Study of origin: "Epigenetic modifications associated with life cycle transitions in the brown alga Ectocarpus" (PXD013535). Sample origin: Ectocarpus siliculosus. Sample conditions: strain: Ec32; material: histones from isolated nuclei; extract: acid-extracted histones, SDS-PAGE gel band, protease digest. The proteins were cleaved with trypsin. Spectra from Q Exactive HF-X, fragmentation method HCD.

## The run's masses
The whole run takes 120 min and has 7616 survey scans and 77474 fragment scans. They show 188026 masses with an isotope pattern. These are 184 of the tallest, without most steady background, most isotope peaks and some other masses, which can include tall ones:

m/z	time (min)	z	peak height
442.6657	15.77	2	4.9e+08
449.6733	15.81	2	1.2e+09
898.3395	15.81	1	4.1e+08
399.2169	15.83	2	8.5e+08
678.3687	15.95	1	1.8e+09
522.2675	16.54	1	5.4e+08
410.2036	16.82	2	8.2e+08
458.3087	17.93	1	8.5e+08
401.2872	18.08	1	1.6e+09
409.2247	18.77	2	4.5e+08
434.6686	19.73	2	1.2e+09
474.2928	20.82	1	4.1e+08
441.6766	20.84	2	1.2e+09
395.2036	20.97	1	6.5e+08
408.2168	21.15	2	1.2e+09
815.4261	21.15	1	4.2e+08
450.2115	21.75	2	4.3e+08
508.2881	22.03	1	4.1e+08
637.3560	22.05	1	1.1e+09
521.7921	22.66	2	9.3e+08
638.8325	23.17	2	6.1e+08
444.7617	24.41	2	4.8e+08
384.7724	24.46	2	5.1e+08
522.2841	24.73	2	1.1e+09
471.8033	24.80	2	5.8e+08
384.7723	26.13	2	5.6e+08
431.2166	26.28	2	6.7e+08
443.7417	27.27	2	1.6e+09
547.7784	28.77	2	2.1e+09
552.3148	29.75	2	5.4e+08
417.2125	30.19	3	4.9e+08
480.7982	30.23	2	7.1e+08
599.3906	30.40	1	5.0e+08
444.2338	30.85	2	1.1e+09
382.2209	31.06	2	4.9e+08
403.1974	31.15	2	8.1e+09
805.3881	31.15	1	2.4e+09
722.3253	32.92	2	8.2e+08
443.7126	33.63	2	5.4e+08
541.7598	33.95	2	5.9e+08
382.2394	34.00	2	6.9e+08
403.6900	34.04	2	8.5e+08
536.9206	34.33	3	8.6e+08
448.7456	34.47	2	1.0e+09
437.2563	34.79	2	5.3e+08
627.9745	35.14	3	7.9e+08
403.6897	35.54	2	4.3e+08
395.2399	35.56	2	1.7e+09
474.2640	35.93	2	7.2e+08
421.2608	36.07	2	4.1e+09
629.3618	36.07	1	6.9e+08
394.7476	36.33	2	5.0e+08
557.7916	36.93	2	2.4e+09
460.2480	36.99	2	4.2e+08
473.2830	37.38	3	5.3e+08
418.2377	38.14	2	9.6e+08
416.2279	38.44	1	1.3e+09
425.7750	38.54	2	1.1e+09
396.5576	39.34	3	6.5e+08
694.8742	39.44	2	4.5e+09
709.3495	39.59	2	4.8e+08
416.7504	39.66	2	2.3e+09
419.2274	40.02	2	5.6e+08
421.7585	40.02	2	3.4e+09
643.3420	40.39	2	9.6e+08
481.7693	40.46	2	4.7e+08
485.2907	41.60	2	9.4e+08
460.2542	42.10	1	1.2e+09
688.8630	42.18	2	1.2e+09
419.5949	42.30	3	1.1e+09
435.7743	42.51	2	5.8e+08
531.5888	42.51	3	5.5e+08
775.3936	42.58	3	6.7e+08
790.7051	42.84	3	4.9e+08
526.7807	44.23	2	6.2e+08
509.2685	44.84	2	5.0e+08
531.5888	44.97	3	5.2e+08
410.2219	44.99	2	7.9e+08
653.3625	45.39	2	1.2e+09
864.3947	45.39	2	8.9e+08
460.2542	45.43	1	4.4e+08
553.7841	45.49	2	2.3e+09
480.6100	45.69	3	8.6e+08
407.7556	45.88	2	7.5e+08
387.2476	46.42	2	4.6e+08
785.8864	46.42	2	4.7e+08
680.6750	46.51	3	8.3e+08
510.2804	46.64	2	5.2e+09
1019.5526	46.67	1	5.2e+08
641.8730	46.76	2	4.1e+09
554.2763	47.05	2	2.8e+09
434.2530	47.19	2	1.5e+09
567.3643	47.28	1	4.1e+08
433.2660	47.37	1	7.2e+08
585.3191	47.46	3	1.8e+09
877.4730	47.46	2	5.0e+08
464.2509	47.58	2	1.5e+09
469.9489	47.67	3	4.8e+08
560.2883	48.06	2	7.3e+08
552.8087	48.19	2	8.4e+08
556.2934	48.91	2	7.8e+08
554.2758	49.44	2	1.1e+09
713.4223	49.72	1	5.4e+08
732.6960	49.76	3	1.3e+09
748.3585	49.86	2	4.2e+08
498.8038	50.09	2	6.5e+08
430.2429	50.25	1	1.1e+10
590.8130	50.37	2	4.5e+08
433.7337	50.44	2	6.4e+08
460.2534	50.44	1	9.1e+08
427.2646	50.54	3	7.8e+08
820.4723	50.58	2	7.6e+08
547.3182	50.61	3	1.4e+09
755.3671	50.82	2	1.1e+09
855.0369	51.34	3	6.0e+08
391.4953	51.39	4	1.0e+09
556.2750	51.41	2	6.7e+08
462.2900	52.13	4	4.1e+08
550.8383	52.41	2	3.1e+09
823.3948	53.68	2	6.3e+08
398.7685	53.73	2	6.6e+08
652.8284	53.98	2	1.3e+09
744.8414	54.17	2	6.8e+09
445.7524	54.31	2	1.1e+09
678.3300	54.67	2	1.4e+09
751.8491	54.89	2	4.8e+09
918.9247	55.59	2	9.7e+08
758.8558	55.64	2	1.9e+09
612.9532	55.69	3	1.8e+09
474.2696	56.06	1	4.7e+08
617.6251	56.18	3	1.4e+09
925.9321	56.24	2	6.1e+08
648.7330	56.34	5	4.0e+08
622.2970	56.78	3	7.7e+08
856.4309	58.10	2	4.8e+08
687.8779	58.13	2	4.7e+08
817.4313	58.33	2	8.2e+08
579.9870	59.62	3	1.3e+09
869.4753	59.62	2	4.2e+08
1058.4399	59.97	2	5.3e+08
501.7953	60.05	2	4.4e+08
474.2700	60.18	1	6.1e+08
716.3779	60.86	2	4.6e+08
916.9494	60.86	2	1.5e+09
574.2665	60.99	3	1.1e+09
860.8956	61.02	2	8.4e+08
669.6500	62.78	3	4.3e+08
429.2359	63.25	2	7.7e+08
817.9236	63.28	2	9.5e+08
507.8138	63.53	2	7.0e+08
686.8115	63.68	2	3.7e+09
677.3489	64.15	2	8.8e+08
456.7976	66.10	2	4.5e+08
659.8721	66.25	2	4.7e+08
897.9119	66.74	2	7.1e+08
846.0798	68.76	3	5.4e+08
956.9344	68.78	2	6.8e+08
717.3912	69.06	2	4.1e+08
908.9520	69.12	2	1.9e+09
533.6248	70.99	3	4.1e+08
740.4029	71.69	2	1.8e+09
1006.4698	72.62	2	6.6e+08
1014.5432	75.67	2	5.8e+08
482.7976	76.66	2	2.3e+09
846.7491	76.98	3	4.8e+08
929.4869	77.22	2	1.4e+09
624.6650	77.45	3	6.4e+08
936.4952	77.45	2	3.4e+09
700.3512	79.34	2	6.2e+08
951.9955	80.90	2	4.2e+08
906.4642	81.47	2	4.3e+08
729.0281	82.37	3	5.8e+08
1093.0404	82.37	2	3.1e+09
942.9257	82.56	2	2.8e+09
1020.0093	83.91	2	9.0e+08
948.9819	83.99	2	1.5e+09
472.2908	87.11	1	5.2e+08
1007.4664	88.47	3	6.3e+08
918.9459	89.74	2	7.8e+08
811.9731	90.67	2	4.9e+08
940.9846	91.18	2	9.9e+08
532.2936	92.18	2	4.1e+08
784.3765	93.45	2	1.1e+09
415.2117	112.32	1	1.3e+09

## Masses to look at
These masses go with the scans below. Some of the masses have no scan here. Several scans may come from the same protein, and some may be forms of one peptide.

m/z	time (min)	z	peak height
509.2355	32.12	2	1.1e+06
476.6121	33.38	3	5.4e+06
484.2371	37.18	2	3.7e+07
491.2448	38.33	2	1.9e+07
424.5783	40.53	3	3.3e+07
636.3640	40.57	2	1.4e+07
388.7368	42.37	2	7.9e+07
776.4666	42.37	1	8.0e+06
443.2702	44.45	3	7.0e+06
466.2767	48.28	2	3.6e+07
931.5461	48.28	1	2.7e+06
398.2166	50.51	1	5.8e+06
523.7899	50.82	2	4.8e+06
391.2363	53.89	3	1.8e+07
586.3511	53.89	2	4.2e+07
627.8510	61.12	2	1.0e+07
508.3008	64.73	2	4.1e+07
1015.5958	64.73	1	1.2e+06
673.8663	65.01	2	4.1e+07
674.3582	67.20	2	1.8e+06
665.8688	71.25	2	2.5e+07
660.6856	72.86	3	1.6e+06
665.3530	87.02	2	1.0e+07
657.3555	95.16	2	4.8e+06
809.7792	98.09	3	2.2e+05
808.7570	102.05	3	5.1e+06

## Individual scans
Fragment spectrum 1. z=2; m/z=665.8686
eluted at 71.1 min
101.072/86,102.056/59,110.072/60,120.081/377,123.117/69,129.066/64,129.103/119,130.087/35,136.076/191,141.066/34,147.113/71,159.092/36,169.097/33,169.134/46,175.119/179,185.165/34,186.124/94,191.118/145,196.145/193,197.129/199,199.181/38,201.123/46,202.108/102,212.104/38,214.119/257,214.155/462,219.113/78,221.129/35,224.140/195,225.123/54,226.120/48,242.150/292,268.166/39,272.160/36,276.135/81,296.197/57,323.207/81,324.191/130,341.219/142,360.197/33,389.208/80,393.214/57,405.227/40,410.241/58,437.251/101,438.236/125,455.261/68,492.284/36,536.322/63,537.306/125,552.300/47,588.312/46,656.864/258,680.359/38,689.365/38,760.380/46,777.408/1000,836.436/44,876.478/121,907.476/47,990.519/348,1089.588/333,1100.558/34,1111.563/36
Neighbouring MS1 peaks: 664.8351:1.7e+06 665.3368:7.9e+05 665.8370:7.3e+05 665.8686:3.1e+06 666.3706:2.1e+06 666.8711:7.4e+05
Assigned peaks: y1 at 175.119, y3 at 405.227, y4 at 552.300, y5 at 680.359, y6 at 777.408, y6^2+ at 389.208, y7 at 876.478, y8 at 990.519, y9 at 1089.588, b2 at 242.150, b3 at 341.219, b4 at 455.261, y6-17 at 760.380, b2-18 at 224.140, b2-17 at 225.123, b3-18 at 323.207, b3-17 at 324.191, b4-18 at 437.251, b4-17 at 438.236, b5-18 at 536.322, b5-17 at 537.306, a1 at 101.072, a2 at 214.155, prec-18^2+ at 656.864, VP-28 internal at 169.134, VN-28 internal at 186.124, VP internal at 197.129, VN internal at 214.119, PQ internal at 226.120, QF internal at 276.135, VNVP internal at 410.241, imm F at 120.081
Suggested sequence: QLVNVPQFMVR (0.99)

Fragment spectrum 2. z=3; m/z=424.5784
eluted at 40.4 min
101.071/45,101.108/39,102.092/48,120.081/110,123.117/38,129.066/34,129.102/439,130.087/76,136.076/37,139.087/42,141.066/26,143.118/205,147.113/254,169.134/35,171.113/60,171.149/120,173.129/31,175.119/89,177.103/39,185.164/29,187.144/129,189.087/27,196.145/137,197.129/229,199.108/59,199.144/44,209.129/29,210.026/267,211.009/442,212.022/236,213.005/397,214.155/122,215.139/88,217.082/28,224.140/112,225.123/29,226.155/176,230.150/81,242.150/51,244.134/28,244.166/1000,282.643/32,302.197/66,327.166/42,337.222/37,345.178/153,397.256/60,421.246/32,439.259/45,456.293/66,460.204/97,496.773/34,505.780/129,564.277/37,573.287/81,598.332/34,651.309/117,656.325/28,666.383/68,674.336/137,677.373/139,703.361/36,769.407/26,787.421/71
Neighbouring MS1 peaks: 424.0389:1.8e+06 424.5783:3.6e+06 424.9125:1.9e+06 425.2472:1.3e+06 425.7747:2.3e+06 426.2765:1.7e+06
Assigned peaks: y1 at 147.113, y2 at 244.166, y6 at 703.361, b2 at 242.150, y1-18 at 129.102, y1-17 at 130.087, y2-18 at 226.155, b2-18 at 224.140, b2-17 at 225.123, b3-18 at 337.222, b4-17 at 439.259, b6-18 at 666.383, b9-18^2+ at 505.780, a1 at 101.071, a2 at 214.155, DTK-18 internal at 327.166, DTK internal at 345.178, DTKD internal at 460.204, imm K at 101.108
Suggested sequence: QLLTLDTKDPK (0.90)

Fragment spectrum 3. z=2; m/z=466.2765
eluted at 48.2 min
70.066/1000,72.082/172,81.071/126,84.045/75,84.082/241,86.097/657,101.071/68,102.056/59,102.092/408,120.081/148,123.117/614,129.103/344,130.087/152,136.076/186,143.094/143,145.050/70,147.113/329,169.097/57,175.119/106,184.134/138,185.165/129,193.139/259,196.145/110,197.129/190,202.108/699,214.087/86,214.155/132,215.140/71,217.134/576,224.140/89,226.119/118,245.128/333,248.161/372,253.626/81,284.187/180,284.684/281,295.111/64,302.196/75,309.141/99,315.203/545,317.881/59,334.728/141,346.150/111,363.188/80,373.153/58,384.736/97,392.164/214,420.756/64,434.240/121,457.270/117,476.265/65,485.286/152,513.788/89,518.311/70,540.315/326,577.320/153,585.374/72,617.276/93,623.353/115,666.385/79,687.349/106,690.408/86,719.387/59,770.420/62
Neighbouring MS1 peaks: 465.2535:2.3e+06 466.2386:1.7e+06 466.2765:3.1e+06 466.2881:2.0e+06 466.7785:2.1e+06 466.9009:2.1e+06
Assigned peaks: y1 at 147.113, y2 at 248.161, y3 at 363.188, y5 at 577.320, y6 at 690.408, y1-18 at 129.103, y1-17 at 130.087, b2-18 at 224.140, b6-18 at 666.385, a1 at 101.071, a2 at 214.155, prec-18^2+ at 457.270, imm Q-17 at 84.045, imm K-17 at 84.082, imm L/I at 86.097
Suggested sequence: QLLTLDTK (0.99)

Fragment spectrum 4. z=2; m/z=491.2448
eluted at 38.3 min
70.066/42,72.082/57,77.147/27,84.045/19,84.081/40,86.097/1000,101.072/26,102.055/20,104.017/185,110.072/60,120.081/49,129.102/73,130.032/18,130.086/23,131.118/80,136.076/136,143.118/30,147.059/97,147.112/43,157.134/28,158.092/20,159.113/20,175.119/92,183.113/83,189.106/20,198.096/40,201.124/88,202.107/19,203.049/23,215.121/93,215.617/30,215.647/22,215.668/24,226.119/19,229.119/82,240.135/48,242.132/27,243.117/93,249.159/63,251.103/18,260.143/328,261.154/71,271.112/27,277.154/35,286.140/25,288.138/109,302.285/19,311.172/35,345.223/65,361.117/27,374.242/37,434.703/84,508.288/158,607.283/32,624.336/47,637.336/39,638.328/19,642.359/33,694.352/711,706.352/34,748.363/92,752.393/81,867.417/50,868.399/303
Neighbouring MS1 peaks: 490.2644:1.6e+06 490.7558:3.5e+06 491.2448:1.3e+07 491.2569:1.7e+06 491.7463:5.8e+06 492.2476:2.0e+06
Assigned peaks: y1 at 175.119, y3 at 345.223, y4 at 508.288, y5 at 637.336, y6 at 694.352, y7 at 868.399, y7^2+ at 434.703, b2 at 288.138, y1-17 at 158.092, a2 at 260.143, C[+71.0371]GE internal at 361.117, imm E-18 at 84.045, imm L/I at 86.097, imm E at 102.055, imm Y at 136.076
Suggested sequence: LC[+71.0371]GEYGLR (0.90)

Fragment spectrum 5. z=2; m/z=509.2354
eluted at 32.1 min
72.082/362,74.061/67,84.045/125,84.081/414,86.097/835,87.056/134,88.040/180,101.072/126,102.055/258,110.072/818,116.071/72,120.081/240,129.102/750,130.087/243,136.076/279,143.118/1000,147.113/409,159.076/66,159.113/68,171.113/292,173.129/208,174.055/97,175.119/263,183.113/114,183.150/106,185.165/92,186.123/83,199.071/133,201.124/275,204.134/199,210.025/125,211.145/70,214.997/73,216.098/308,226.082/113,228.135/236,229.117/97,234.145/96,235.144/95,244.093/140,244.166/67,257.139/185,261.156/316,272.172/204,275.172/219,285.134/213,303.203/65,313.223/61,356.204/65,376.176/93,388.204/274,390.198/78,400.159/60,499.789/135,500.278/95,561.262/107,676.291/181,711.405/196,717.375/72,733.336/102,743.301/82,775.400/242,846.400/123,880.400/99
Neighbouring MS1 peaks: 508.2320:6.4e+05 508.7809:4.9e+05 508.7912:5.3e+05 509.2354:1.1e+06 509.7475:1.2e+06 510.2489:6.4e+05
Assigned peaks: y1 at 147.113, y2 at 204.134, y3 at 275.172, y4 at 390.198, y7 at 733.336, y8 at 880.400, b2 at 285.134, b3 at 400.159, b6 at 743.301, y1-18 at 129.102, y1-17 at 130.087, y2-18 at 186.123, a2 at 257.139, DAG internal at 244.093, imm K-17 at 84.081, imm L/I at 86.097, imm D at 88.040, imm H at 110.072, imm F at 120.081
Suggested sequence: HFDLDDAGK (0.99)

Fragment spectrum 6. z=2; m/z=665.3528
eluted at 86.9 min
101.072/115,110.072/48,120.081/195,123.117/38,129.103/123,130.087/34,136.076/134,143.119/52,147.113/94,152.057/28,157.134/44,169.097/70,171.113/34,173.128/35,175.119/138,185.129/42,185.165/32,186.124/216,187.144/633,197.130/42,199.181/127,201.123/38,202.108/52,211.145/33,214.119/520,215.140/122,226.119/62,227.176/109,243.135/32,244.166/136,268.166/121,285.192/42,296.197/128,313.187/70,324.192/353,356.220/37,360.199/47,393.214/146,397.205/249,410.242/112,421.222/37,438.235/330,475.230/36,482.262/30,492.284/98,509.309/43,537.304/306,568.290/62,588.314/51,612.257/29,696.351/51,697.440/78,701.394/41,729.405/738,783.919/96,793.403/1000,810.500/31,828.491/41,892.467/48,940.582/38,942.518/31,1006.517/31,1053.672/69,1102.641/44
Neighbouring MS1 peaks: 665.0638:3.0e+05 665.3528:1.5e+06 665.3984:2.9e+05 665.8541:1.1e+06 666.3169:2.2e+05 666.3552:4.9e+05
Assigned peaks: y1 at 175.119, y3 at 421.222, y4 at 568.290, y5 at 696.351, y6 at 793.403, y6^2+ at 397.205, y7 at 892.467, y8 at 1006.517, b3 at 324.192, b4 at 438.235, b5 at 537.304, y6-64 at 729.405, y8-64 at 942.518, a2 at 197.130, a3 at 296.197, a4 at 410.242, a5 at 509.309, VNV internal at 313.187, imm Q at 101.072, imm F at 120.081
Suggested sequence: [-17.0265]-QLVNVPQFM[+15.9949]VR (0.99)

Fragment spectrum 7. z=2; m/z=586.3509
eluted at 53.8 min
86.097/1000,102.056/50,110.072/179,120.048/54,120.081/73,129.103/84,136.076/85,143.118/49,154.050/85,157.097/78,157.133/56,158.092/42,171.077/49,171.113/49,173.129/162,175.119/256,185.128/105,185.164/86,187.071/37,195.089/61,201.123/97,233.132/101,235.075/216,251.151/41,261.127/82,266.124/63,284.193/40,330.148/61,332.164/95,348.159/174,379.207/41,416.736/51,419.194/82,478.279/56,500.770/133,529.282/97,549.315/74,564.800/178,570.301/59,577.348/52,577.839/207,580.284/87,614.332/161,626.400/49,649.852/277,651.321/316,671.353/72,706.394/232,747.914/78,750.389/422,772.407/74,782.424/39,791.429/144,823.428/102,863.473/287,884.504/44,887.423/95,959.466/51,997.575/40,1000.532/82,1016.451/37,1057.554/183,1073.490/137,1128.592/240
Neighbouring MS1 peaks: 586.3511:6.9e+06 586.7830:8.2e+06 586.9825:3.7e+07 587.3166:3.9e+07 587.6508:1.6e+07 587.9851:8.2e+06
Assigned peaks: y1 at 175.119, y6 at 626.400, b8 at 884.504, b9 at 997.575, y1-17 at 158.092, b4-17 at 529.282, prec-18^2+ at 577.348, prec-17^2+ at 577.839, imm L/I at 86.097, imm E at 102.056, imm F at 120.081
Suggested sequence: RLFEGPALLR (0.90)
Likely also present: VGEDTTFTFR (2+), giving b2 at 157.097, y4 at 570.301, y5 at 671.353, y7 at 887.423, y9 at 1073.490

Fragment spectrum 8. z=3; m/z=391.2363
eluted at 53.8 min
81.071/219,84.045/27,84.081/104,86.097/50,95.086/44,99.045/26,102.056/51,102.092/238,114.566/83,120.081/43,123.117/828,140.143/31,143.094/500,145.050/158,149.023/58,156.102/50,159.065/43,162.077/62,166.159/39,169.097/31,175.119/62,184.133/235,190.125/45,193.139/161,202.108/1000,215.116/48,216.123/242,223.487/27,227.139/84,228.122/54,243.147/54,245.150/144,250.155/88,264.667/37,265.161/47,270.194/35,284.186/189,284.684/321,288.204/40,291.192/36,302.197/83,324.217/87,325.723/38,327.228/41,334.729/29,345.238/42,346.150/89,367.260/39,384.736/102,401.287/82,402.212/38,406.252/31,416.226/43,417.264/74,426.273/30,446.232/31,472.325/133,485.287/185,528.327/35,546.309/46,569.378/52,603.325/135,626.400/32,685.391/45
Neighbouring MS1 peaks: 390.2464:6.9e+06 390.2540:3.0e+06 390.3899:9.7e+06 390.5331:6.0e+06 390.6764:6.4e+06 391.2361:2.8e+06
Assigned peaks: y1 at 175.119, y2 at 288.204, y3 at 401.287, y4 at 472.325, y5 at 569.378, y6 at 626.400, b2 at 270.194, b3 at 417.264, b4 at 546.309, b5 at 603.325, imm E-18 at 84.045, imm L/I at 86.097, imm E at 102.056, imm F at 120.081
Suggested sequence: RLFEGPALLR (0.90)

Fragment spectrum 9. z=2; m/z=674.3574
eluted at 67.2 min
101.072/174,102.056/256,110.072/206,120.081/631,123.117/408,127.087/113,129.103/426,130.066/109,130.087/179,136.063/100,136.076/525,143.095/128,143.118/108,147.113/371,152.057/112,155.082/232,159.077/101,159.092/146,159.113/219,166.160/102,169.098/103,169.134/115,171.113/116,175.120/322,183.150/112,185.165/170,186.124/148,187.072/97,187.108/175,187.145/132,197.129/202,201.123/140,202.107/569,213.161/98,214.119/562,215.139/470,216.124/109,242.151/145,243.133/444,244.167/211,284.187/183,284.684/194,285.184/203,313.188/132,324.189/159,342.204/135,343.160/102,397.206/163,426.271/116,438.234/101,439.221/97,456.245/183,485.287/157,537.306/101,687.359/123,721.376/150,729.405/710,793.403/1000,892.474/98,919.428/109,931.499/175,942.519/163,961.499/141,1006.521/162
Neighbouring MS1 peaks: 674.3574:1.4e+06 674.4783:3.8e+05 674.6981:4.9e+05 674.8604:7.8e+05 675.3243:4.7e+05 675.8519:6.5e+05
Against scan 6, the neutral mass is about 18.01 Da heavier. Recurring here: scan 6's y1, y6, y6^2+, y7 and y8. Moved by the same mass: scan 6's b3 to 342.204, b4 to 456.245.
Assigned peaks: y1 at 175.120, y6 at 793.403, y6^2+ at 397.206, y7 at 892.474, y8 at 1006.521, b2 at 243.133, b3 at 342.204, b4 at 456.245, y6-64 at 729.405, y8-64 at 942.519, b3-18 at 324.189, b4-18 at 438.234, b4-17 at 439.221, b5-18 at 537.306, a1 at 102.056, a2 at 215.139, VNV internal at 313.188, LVNV internal at 426.271, imm Q at 101.072, imm F at 120.081
Suggested sequence: Q[+0.9840]LVNVPQFM[+15.9949]VR (0.95)

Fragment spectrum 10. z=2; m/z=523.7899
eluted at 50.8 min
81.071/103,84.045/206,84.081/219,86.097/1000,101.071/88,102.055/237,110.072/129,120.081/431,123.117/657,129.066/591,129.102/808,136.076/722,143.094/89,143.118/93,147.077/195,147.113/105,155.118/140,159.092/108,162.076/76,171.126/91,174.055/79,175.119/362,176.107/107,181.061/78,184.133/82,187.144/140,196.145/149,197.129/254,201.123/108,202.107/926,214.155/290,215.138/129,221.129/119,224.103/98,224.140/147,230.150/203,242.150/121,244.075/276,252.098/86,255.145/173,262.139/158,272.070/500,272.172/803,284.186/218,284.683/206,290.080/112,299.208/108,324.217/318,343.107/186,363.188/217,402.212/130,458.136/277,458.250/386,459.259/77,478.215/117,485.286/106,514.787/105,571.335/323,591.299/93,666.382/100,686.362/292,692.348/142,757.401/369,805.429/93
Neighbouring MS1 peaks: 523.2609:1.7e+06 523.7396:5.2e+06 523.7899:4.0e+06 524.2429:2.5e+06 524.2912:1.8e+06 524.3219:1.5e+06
Relative to scan 3, the neutral mass is about 115.03 Da heavier. Shifted by that mass: scan 3's y1 to 262.139 (y2 here), y2 to 363.188 (y3 here), y3 to 478.215 (y4 here), y5 to 692.348 (y6 here), y6 to 805.429 (y7 here).
Assigned peaks: y2 at 262.139, y3 at 363.188, y4 at 478.215, y5 at 591.299, y6 at 692.348, y7 at 805.429, b2 at 242.150, b2-18 at 224.140, b6-18 at 666.382, a1 at 101.071, a2 at 214.155, prec-18^2+ at 514.787, imm Q-17 at 84.045, imm K-17 at 84.081, imm L/I at 86.097
Suggested sequence: QLLTLDTKD (0.95)

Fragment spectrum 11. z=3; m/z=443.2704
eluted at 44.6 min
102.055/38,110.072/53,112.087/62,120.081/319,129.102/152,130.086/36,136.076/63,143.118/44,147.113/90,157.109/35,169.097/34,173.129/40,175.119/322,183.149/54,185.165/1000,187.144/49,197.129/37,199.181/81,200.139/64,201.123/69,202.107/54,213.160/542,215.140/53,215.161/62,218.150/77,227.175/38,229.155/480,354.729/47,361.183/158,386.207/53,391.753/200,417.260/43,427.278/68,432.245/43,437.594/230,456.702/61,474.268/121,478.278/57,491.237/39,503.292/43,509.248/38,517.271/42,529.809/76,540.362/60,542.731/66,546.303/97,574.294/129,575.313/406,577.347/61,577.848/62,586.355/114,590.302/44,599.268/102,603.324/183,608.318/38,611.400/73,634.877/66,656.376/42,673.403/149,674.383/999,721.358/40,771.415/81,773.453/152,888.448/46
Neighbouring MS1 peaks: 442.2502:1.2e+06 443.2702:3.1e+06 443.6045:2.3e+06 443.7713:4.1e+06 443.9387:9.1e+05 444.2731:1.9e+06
Compared with scan 8, this peptide measures about 156.10 Da heavier. The peaks in common include that scan's b3, b4, b5 and y1.
Assigned peaks: y1 at 175.119, y7^2+ at 391.753, y9^2+ at 529.809, y10^2+ at 586.355, b3 at 417.260, b4 at 546.303, b5 at 603.324, b7 at 771.415, b7^2+ at 386.207, b10^2+ at 577.347, y1-18 at 157.109, y3-17 at 427.278, y4-17 at 540.362, y5-17 at 611.400, y6-17^2+ at 354.729, prec-17^3+ at 437.594, imm E at 102.055, imm R-17 at 112.087, imm F at 120.081, b10^2+ isotope at 577.848
Suggested sequence: RLFEGPALLRR (0.99)

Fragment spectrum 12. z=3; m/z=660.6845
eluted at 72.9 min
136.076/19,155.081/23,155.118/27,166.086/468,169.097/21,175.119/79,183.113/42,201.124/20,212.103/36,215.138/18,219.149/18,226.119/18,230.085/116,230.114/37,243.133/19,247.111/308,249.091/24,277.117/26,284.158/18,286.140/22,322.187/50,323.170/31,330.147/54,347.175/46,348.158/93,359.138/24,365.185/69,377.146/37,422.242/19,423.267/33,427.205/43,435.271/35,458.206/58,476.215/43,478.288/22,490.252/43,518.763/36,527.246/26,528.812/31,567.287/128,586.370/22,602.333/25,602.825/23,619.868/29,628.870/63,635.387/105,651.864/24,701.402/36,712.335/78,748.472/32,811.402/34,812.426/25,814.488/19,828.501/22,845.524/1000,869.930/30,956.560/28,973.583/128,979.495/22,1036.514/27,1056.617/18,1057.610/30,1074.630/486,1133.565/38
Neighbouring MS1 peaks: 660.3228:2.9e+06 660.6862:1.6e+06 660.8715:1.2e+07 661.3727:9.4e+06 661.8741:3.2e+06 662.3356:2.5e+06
Assigned peaks: y1 at 175.119, y5 at 586.370, y6 at 701.402, y7 at 814.488, y14^2+ at 812.426, y15^2+ at 869.930, b9^2+ at 527.246
Suggested sequence: LKDDEVTHDLIDALVQR (0.90)
Likely also present: VM[+15.9949]TQPISLIFR (2+), giving b2 at 247.111, y2 at 322.187, b3 at 348.158, y3 at 435.271, y5 at 635.387, y6 at 748.472, y7 at 845.524, y8 at 973.583, y9 at 1074.630

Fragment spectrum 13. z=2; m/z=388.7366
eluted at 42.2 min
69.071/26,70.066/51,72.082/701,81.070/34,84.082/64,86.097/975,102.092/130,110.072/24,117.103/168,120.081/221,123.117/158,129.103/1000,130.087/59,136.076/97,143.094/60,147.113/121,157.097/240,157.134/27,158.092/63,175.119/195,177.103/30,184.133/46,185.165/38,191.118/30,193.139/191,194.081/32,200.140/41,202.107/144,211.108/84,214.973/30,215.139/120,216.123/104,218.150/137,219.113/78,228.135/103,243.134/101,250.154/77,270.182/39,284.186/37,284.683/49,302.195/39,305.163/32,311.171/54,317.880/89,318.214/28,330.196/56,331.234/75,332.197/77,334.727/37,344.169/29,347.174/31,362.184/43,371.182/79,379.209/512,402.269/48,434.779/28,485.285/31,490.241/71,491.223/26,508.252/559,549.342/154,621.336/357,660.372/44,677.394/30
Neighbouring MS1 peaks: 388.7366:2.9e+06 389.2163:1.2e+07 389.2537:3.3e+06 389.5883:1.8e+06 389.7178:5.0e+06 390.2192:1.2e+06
Assigned peaks: y1 at 147.113, y2 at 218.150, y3 at 331.234, y4 at 402.269, y5 at 549.342, y6 at 677.394, b2 at 228.135, y1-18 at 129.103, y1-17 at 130.087, y6-17 at 660.372, b2-17 at 211.108, a2 at 200.140, FAL internal at 332.197, QFA internal at 347.174, imm V at 72.082, imm K-17 at 84.082, imm L/I at 86.097, imm F at 120.081
Suggested sequence: VQFALAK (0.99)

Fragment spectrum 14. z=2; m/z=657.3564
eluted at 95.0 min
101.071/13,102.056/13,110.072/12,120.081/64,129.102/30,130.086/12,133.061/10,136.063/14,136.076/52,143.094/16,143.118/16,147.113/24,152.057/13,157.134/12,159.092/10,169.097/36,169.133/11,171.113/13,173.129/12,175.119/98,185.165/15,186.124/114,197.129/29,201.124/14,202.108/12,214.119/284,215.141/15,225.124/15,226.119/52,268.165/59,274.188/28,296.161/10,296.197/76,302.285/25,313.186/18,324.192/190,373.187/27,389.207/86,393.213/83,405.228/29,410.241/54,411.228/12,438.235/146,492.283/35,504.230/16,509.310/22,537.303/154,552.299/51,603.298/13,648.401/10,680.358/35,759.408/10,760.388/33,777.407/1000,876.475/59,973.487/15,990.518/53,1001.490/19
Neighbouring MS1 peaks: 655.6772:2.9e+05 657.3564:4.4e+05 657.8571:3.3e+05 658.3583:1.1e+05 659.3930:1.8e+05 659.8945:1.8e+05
Relative to scan 6, the neutral mass is about 15.99 Da lighter. Shared peaks include that scan's b3, b4, b5 and y1. Shifted by that mass, divided by the ion's charge: scan 6's y3 to 405.228, y4 to 552.299, y5 to 680.358, y6 to 777.407, y6^2+ to 389.207.
Assigned peaks: y1 at 175.119, y2 at 274.188, y3 at 405.228, y4 at 552.299, y5 at 680.358, y6 at 777.407, y6^2+ at 389.207, y7 at 876.475, y8 at 990.518, b2 at 225.124, b3 at 324.192, b4 at 438.235, b5 at 537.303, y6-17 at 760.388, y8-17 at 973.487, a2 at 197.129, a3 at 296.197, a4 at 410.241, a5 at 509.310, VN-28 internal at 186.124, VN internal at 214.119, PQ internal at 226.119, VNV internal at 313.186, PQF internal at 373.187, PQFM internal at 504.230, PQFMV internal at 603.298, imm Q at 101.071, imm F at 120.081
Suggested sequence: [-17.0265]-QLVNVPQFMVR (0.99)

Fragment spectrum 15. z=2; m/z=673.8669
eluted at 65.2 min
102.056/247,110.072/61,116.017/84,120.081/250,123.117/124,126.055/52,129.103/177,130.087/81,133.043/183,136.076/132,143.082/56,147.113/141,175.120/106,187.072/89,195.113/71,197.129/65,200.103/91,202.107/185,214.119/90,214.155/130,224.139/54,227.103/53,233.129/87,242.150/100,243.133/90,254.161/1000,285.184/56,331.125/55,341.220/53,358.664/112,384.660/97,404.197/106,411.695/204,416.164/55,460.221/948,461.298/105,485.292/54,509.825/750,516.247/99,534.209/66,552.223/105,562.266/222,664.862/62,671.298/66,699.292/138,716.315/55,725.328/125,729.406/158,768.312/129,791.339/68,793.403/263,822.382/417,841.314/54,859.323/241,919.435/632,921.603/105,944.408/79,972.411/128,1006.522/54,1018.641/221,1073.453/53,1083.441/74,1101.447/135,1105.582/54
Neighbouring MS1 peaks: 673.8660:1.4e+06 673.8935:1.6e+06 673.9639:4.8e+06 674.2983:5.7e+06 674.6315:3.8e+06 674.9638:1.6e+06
Compared with scan 9, this peptide measures about 0.98 Da lighter. The peaks in common include scan 9's y1, y6 and y8. Moved by the same mass: scan 9's b2 to 242.150, b3 to 341.220.
Assigned peaks: y1 at 175.120, y6 at 793.403, y8 at 1006.522, y9 at 1105.582, b2 at 242.150, b3 at 341.220, y3-17 at 404.197, y6-64 at 729.406, b2-18 at 224.139, a2 at 214.155, prec-18^2+ at 664.862, imm F at 120.081
Suggested sequence: QLVNVPQFM[+15.9949]VR (0.90)

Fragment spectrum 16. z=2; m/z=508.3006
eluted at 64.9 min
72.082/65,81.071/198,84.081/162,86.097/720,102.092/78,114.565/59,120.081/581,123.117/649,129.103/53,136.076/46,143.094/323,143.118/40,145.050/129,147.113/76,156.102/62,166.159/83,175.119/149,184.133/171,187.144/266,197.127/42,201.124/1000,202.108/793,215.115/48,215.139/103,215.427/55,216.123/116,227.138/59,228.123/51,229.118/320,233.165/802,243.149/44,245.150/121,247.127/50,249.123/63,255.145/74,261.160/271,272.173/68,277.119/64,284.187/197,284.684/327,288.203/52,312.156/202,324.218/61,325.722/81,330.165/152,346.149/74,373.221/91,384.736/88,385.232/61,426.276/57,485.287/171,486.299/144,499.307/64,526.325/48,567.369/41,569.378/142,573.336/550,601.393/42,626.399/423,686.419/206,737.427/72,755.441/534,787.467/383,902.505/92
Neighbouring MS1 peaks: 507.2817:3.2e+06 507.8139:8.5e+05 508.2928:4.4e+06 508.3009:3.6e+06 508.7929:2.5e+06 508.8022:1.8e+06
Compared with scan 8, this peptide measures about 156.10 Da lighter. Shared peaks include scan 8's y1, y2, y5 and y6. Moved by the same mass: that scan's b3 to 261.160 (b2 here).
Assigned peaks: y1 at 175.119, y2 at 288.203, y5 at 569.378, y6 at 626.399, y7 at 755.441, y8 at 902.505, b2 at 261.160, y7-18 at 737.427, b2-18 at 243.149, a2 at 233.165, imm L/I at 86.097, imm F at 120.081
Suggested sequence: LFEGPALLR (0.99)

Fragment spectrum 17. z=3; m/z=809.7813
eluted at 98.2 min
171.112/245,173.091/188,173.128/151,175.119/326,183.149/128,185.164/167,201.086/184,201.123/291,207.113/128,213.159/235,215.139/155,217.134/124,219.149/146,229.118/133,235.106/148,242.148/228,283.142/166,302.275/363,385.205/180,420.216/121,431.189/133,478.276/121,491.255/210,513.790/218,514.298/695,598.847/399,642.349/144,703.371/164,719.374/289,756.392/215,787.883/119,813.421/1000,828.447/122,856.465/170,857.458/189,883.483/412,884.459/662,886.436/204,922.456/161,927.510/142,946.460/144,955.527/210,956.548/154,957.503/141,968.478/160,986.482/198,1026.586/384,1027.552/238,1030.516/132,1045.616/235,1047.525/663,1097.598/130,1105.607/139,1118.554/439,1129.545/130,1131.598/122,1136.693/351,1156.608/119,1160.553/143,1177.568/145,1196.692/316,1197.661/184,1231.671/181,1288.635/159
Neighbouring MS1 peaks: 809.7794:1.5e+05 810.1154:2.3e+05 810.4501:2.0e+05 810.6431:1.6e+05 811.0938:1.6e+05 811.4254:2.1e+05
Assigned peaks: y1 at 175.119, y4 at 514.298, y5 at 642.349, y6 at 756.392, y7 at 813.421, y8 at 884.459, y9 at 1047.525, y10 at 1118.554, b2 at 201.123, b8 at 856.465, b9^2+ at 478.276, b10 at 1026.586, b10^2+ at 513.790, b12 at 1196.692, b12^2+ at 598.847, b19^2+ at 957.503, y9-17 at 1030.516, y18-17^2+ at 927.510, y21-17^2+ at 1105.607, a2 at 173.128, VA internal at 171.112, LV-28 internal at 185.164, AY-28 internal at 207.113, LV internal at 213.159, DL internal at 229.118, AY internal at 235.106, ALG internal at 242.148
Suggested sequence: VTDLKDALVALGLAYAGNQPELR (0.99)

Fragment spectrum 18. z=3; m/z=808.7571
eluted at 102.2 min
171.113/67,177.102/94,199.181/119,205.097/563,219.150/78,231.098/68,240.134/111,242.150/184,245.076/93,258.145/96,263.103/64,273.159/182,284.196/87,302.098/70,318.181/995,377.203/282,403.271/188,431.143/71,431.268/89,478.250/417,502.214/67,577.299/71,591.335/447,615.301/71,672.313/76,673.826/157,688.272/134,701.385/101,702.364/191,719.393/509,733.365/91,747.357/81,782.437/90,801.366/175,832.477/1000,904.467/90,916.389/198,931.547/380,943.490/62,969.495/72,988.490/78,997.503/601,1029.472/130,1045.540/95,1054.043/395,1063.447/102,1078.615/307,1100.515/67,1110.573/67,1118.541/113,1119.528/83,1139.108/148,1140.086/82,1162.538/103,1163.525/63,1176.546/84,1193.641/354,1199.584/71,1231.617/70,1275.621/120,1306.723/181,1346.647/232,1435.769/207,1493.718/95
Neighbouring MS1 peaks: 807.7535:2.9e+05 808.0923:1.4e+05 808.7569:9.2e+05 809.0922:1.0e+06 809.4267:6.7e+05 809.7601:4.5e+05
Assigned peaks: y3 at 377.203, y4 at 478.250, y5 at 591.335, y6 at 719.393, y7 at 832.477, y8 at 931.547, y9 at 1078.615, y10 at 1193.641, y11 at 1306.723, y12 at 1435.769, y13^2+ at 782.437, y15^2+ at 904.467, y17^2+ at 997.503, y18^2+ at 1054.043, b2 at 205.097, b3 at 318.181, b4 at 431.268, b10 at 1118.541, b11 at 1231.617, b12 at 1346.647, b12^2+ at 673.826, b13 at 1493.718, b13^2+ at 747.357, y2-18 at 258.145, y6-18 at 701.385, y6-17 at 702.364, y17-18^2+ at 988.490, y18-17^2+ at 1045.540, a2 at 177.102, a4 at 403.271, GL internal at 171.113, TE internal at 231.098, LQ internal at 242.150, ED internal at 245.076, DF internal at 263.103, GLL internal at 284.196, GED internal at 302.098, GEDE internal at 431.143, EDEK internal at 502.214
Suggested sequence: FGLLGEDEKELDFVLQLTTEK (0.99)

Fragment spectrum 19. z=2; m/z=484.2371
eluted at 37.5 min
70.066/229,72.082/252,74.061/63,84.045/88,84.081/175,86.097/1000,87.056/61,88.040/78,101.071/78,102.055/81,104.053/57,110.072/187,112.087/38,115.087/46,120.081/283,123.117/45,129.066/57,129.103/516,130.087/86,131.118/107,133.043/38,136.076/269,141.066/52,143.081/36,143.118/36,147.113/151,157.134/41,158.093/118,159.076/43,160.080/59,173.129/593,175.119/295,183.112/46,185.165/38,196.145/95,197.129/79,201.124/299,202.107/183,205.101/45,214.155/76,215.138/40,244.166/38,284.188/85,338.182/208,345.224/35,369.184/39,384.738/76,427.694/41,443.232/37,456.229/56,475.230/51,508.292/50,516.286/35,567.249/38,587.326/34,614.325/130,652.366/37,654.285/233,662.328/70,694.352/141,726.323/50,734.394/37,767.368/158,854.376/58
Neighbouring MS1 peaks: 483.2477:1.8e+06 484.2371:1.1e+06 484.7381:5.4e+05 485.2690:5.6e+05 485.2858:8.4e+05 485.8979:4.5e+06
Compared with scan 4, the neutral mass is about 14.02 Da lighter. Shared peaks include scan 4's y1, y3, y4 and y6. Shifted by that mass, divided by the ion's charge: that scan's y7 to 854.376, y7^2+ to 427.694.
Assigned peaks: y1 at 175.119, y3 at 345.224, y4 at 508.292, y6 at 694.352, y7 at 854.376, y7^2+ at 427.694, y1-17 at 158.093, prec-18^2+ at 475.230, imm E-18 at 84.045, imm L/I at 86.097, imm E at 102.055, imm R-17 at 112.087, imm C(cam) at 133.043, imm Y at 136.076
Suggested sequence: LC[+57.0215]GEYGLR (0.98)

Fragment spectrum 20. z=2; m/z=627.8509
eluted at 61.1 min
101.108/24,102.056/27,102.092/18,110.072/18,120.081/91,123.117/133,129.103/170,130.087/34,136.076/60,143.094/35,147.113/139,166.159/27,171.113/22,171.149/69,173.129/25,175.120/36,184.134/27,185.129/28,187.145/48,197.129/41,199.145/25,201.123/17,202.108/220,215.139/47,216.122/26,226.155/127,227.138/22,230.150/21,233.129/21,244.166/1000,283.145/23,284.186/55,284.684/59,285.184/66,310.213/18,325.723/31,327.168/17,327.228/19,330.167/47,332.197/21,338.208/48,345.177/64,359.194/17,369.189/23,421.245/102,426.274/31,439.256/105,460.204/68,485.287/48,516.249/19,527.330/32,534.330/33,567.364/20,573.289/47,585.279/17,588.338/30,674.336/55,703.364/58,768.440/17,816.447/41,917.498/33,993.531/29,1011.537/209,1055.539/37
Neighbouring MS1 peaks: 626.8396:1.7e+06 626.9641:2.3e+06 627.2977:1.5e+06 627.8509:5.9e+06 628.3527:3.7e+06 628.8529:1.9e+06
Relative to scan 2, the neutral mass is about 17.03 Da lighter. Recurring here: scan 2's y1, y2 and y6.
Assigned peaks: y1 at 147.113, y2 at 244.166, y3 at 359.194, y5 at 588.338, y6 at 703.364, y7 at 816.447, y8 at 917.498, b3 at 338.208, b4 at 439.256, b9 at 1011.537, y1-18 at 129.103, y1-17 at 130.087, y2-18 at 226.155, y2-17 at 227.138, b4-18 at 421.245, b5-18 at 534.330, b9-18 at 993.531, a2 at 197.129, a3 at 310.213, LT-28 internal at 187.145, LT internal at 215.139, TK internal at 230.150, DTK-18 internal at 327.168, TLD internal at 330.167, DTK internal at 345.177, DTKD internal at 460.204, imm K at 101.108
Suggested sequence: [-17.0265]-QLLTLDTKDPK (0.99)

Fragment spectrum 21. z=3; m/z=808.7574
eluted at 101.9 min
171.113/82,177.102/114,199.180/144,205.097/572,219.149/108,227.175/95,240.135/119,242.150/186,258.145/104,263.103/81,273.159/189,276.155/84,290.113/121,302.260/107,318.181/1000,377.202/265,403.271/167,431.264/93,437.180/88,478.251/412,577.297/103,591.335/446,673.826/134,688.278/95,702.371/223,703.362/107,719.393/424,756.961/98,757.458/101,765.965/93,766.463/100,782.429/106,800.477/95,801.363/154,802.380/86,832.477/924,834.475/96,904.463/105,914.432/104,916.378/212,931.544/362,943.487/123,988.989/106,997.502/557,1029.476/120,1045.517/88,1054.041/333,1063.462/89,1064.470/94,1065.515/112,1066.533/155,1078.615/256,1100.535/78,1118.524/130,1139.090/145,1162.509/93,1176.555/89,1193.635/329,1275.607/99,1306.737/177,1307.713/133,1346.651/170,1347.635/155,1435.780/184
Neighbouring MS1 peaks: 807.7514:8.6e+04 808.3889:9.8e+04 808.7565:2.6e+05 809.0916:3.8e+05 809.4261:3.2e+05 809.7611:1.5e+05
The same precursor as scan 18 and at about the same time. Shared peaks include scan 18's y7, y8, y9, y10, y13^2+, y15^2+, y17^2+ and y18^2+.
Assigned peaks: y2 at 276.155, y3 at 377.202, y4 at 478.251, y5 at 591.335, y6 at 719.393, y7 at 832.477, y8 at 931.544, y9 at 1078.615, y10 at 1193.635, y13^2+ at 782.429, y15^2+ at 904.463, y17^2+ at 997.502, y18^2+ at 1054.041, y20^2+ at 1139.090, b2 at 205.097, b3 at 318.181, b4 at 431.264, b12 at 1346.651, b12^2+ at 673.826, y2-18 at 258.145, y6-17 at 702.371, y17-17^2+ at 988.989, b10-18 at 1100.535, b19-17^2+ at 1066.533, a2 at 177.102, a4 at 403.271, GL internal at 171.113, LL-28 internal at 199.180, LL internal at 227.175, LQ internal at 242.150, DF internal at 263.103
Suggested sequence: FGLLGEDEKELDFVLQLTTEK (0.99)

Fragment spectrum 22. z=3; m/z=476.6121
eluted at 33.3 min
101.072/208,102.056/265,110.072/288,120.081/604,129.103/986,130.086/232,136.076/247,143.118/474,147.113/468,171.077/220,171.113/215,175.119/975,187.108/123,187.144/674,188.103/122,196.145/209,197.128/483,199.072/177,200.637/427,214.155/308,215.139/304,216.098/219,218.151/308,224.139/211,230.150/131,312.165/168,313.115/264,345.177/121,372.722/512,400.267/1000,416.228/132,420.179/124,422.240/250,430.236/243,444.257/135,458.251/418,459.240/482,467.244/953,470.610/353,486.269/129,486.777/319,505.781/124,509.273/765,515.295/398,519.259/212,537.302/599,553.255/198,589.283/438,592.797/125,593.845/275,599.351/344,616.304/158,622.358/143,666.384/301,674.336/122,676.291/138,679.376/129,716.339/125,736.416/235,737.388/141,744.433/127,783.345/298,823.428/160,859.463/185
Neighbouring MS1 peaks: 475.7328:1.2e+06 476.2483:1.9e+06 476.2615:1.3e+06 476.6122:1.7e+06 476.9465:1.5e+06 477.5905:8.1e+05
Assigned peaks: y1 at 175.119, y3 at 400.267, y3^2+ at 200.637, y4 at 515.295, y6 at 744.433, y6^2+ at 372.722, y7 at 859.463, y7^2+ at 430.236, y8^2+ at 486.777, y9^2+ at 537.302, y10^2+ at 593.845, b2-18 at 224.139, b6-18 at 666.384, b9-18^2+ at 505.781, a1 at 101.072, a2 at 214.155, prec-18^3+ at 470.610, DTK internal at 345.177
Suggested sequence: QLLTLDTKDPKR (0.99)
Likely also present: QSGGLSGFAK (2+), giving y1 at 147.113, b2 at 216.098, y2 at 218.151, y4 at 422.240, y5 at 509.273, y6 at 622.358, y7 at 679.376, y9 at 823.428

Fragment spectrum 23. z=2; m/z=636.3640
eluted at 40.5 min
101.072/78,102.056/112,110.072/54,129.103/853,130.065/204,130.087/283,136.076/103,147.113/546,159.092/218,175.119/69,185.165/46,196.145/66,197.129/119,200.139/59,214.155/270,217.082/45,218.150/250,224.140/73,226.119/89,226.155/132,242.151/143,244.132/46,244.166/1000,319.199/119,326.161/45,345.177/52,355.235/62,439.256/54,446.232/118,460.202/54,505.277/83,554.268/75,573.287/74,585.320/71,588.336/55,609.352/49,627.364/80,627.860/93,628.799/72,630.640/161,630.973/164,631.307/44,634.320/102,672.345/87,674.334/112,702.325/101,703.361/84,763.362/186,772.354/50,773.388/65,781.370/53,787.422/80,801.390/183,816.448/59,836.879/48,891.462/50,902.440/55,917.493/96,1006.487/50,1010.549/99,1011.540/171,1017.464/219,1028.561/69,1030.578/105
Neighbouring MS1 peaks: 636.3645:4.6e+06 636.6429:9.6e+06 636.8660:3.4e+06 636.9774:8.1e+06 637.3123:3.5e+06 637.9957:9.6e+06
The same neutral mass as scan 2, at another charge and at about the same time. Shared peaks include scan 2's b2, y1, y2 and y6.
Assigned peaks: y1 at 147.113, y2 at 244.166, y5 at 588.336, y6 at 703.361, y7 at 816.448, y8 at 917.493, y9 at 1030.578, b2 at 242.151, b3 at 355.235, b9 at 1028.561, y1-18 at 129.103, y1-17 at 130.087, y2-18 at 226.155, b2-18 at 224.140, b4-17 at 439.256, b9-18 at 1010.549, b9-17 at 1011.540, a1 at 101.072, a2 at 214.155, prec-18^2+ at 627.364, DT internal at 217.082, KD internal at 244.132, DTK internal at 345.177, DTKD internal at 460.202, prec-18^2+ isotope at 627.860
Suggested sequence: QLLTLDTKDPK (0.99)
Likely also present: WRELSETDKEEWTAK (3+), giving y2 at 218.150, y3 at 319.199, y4 at 505.277, y5 at 634.320, b5 at 672.345, y6 at 763.362, b6 at 801.390, y7 at 891.462, b7 at 902.440, y8 at 1006.487, b8 at 1017.464

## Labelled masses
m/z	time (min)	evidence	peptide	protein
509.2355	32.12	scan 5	HFDLDDAGK	SAP domain-containing protein (D7FVB0)
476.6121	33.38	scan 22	QLLTLDTKDPKR	Uncharacterized protein (D8LBC1)
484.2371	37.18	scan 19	LC[+57.0215]GEYGLR	Uncharacterized protein (D8LBC1)
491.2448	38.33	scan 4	LC[+71.0371]GEYGLR	Uncharacterized protein (D8LBC1)
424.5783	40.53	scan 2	QLLTLDTKDPK	Uncharacterized protein (D8LBC1)
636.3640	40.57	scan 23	QLLTLDTKDPK	Uncharacterized protein (D8LBC1)
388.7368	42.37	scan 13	VQFALAK	Uncharacterized protein (D8LBC1)
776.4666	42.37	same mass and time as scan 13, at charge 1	VQFALAK	Uncharacterized protein (D8LBC1)
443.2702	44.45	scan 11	RLFEGPALLRR	Uncharacterized protein (D8LBC1)
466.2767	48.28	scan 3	QLLTLDTK	Uncharacterized protein (D8LBC1)
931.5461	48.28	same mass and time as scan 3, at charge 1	QLLTLDTK	Uncharacterized protein (D8LBC1)
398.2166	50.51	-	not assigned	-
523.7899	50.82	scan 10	QLLTLDTKD	Uncharacterized protein (D8LBC1)
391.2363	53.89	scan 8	RLFEGPALLR	Uncharacterized protein (D8LBC1)
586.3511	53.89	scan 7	RLFEGPALLR	Uncharacterized protein (D8LBC1)
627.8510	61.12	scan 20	[-17.0265]-QLLTLDTKDPK	Uncharacterized protein (D8LBC1)
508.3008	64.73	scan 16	LFEGPALLR	Uncharacterized protein (D8LBC1)
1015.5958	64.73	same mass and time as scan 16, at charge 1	LFEGPALLR	Uncharacterized protein (D8LBC1)
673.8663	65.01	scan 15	QLVNVPQFM[+15.9949]VR	Uncharacterized protein (D8LBC1)
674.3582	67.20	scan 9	Q[+0.9840]LVNVPQFM[+15.9949]VR	Uncharacterized protein (D8LBC1)
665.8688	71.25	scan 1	QLVNVPQFMVR	Uncharacterized protein (D8LBC1)
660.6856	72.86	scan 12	LKDDEVTHDLIDALVQR	SAP domain-containing protein (D7FVB0)
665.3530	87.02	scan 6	[-17.0265]-QLVNVPQFM[+15.9949]VR	Uncharacterized protein (D8LBC1)
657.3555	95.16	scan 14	[-17.0265]-QLVNVPQFMVR	Uncharacterized protein (D8LBC1)
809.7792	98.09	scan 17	VTDLKDALVALGLAYAGNQPELR	SAP domain-containing protein (D7FVB0)
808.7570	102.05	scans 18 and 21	FGLLGEDEKELDFVLQLTTEK	Uncharacterized protein (D8LBC1)

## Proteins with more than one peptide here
- Scans 1, 2, 3, 4, 6, 7, 8, 9, 10, 11, 13, 14, 15, 16, 18, 19, 20, 21, 22 and 23: 11 peptides of Uncharacterized protein (Esi_0000_0368, D8LBC1). These scans cover residues 32-39, 47-53, 60-81, 85-105 and 141-151 of its 194 residues.
- Scans 5, 12 and 17: 3 peptides of SAP domain-containing protein (Esi_0029_0059, D7FVB0). These scans cover residues 135-157, 524-540 and 573-581 of its 2651 residues.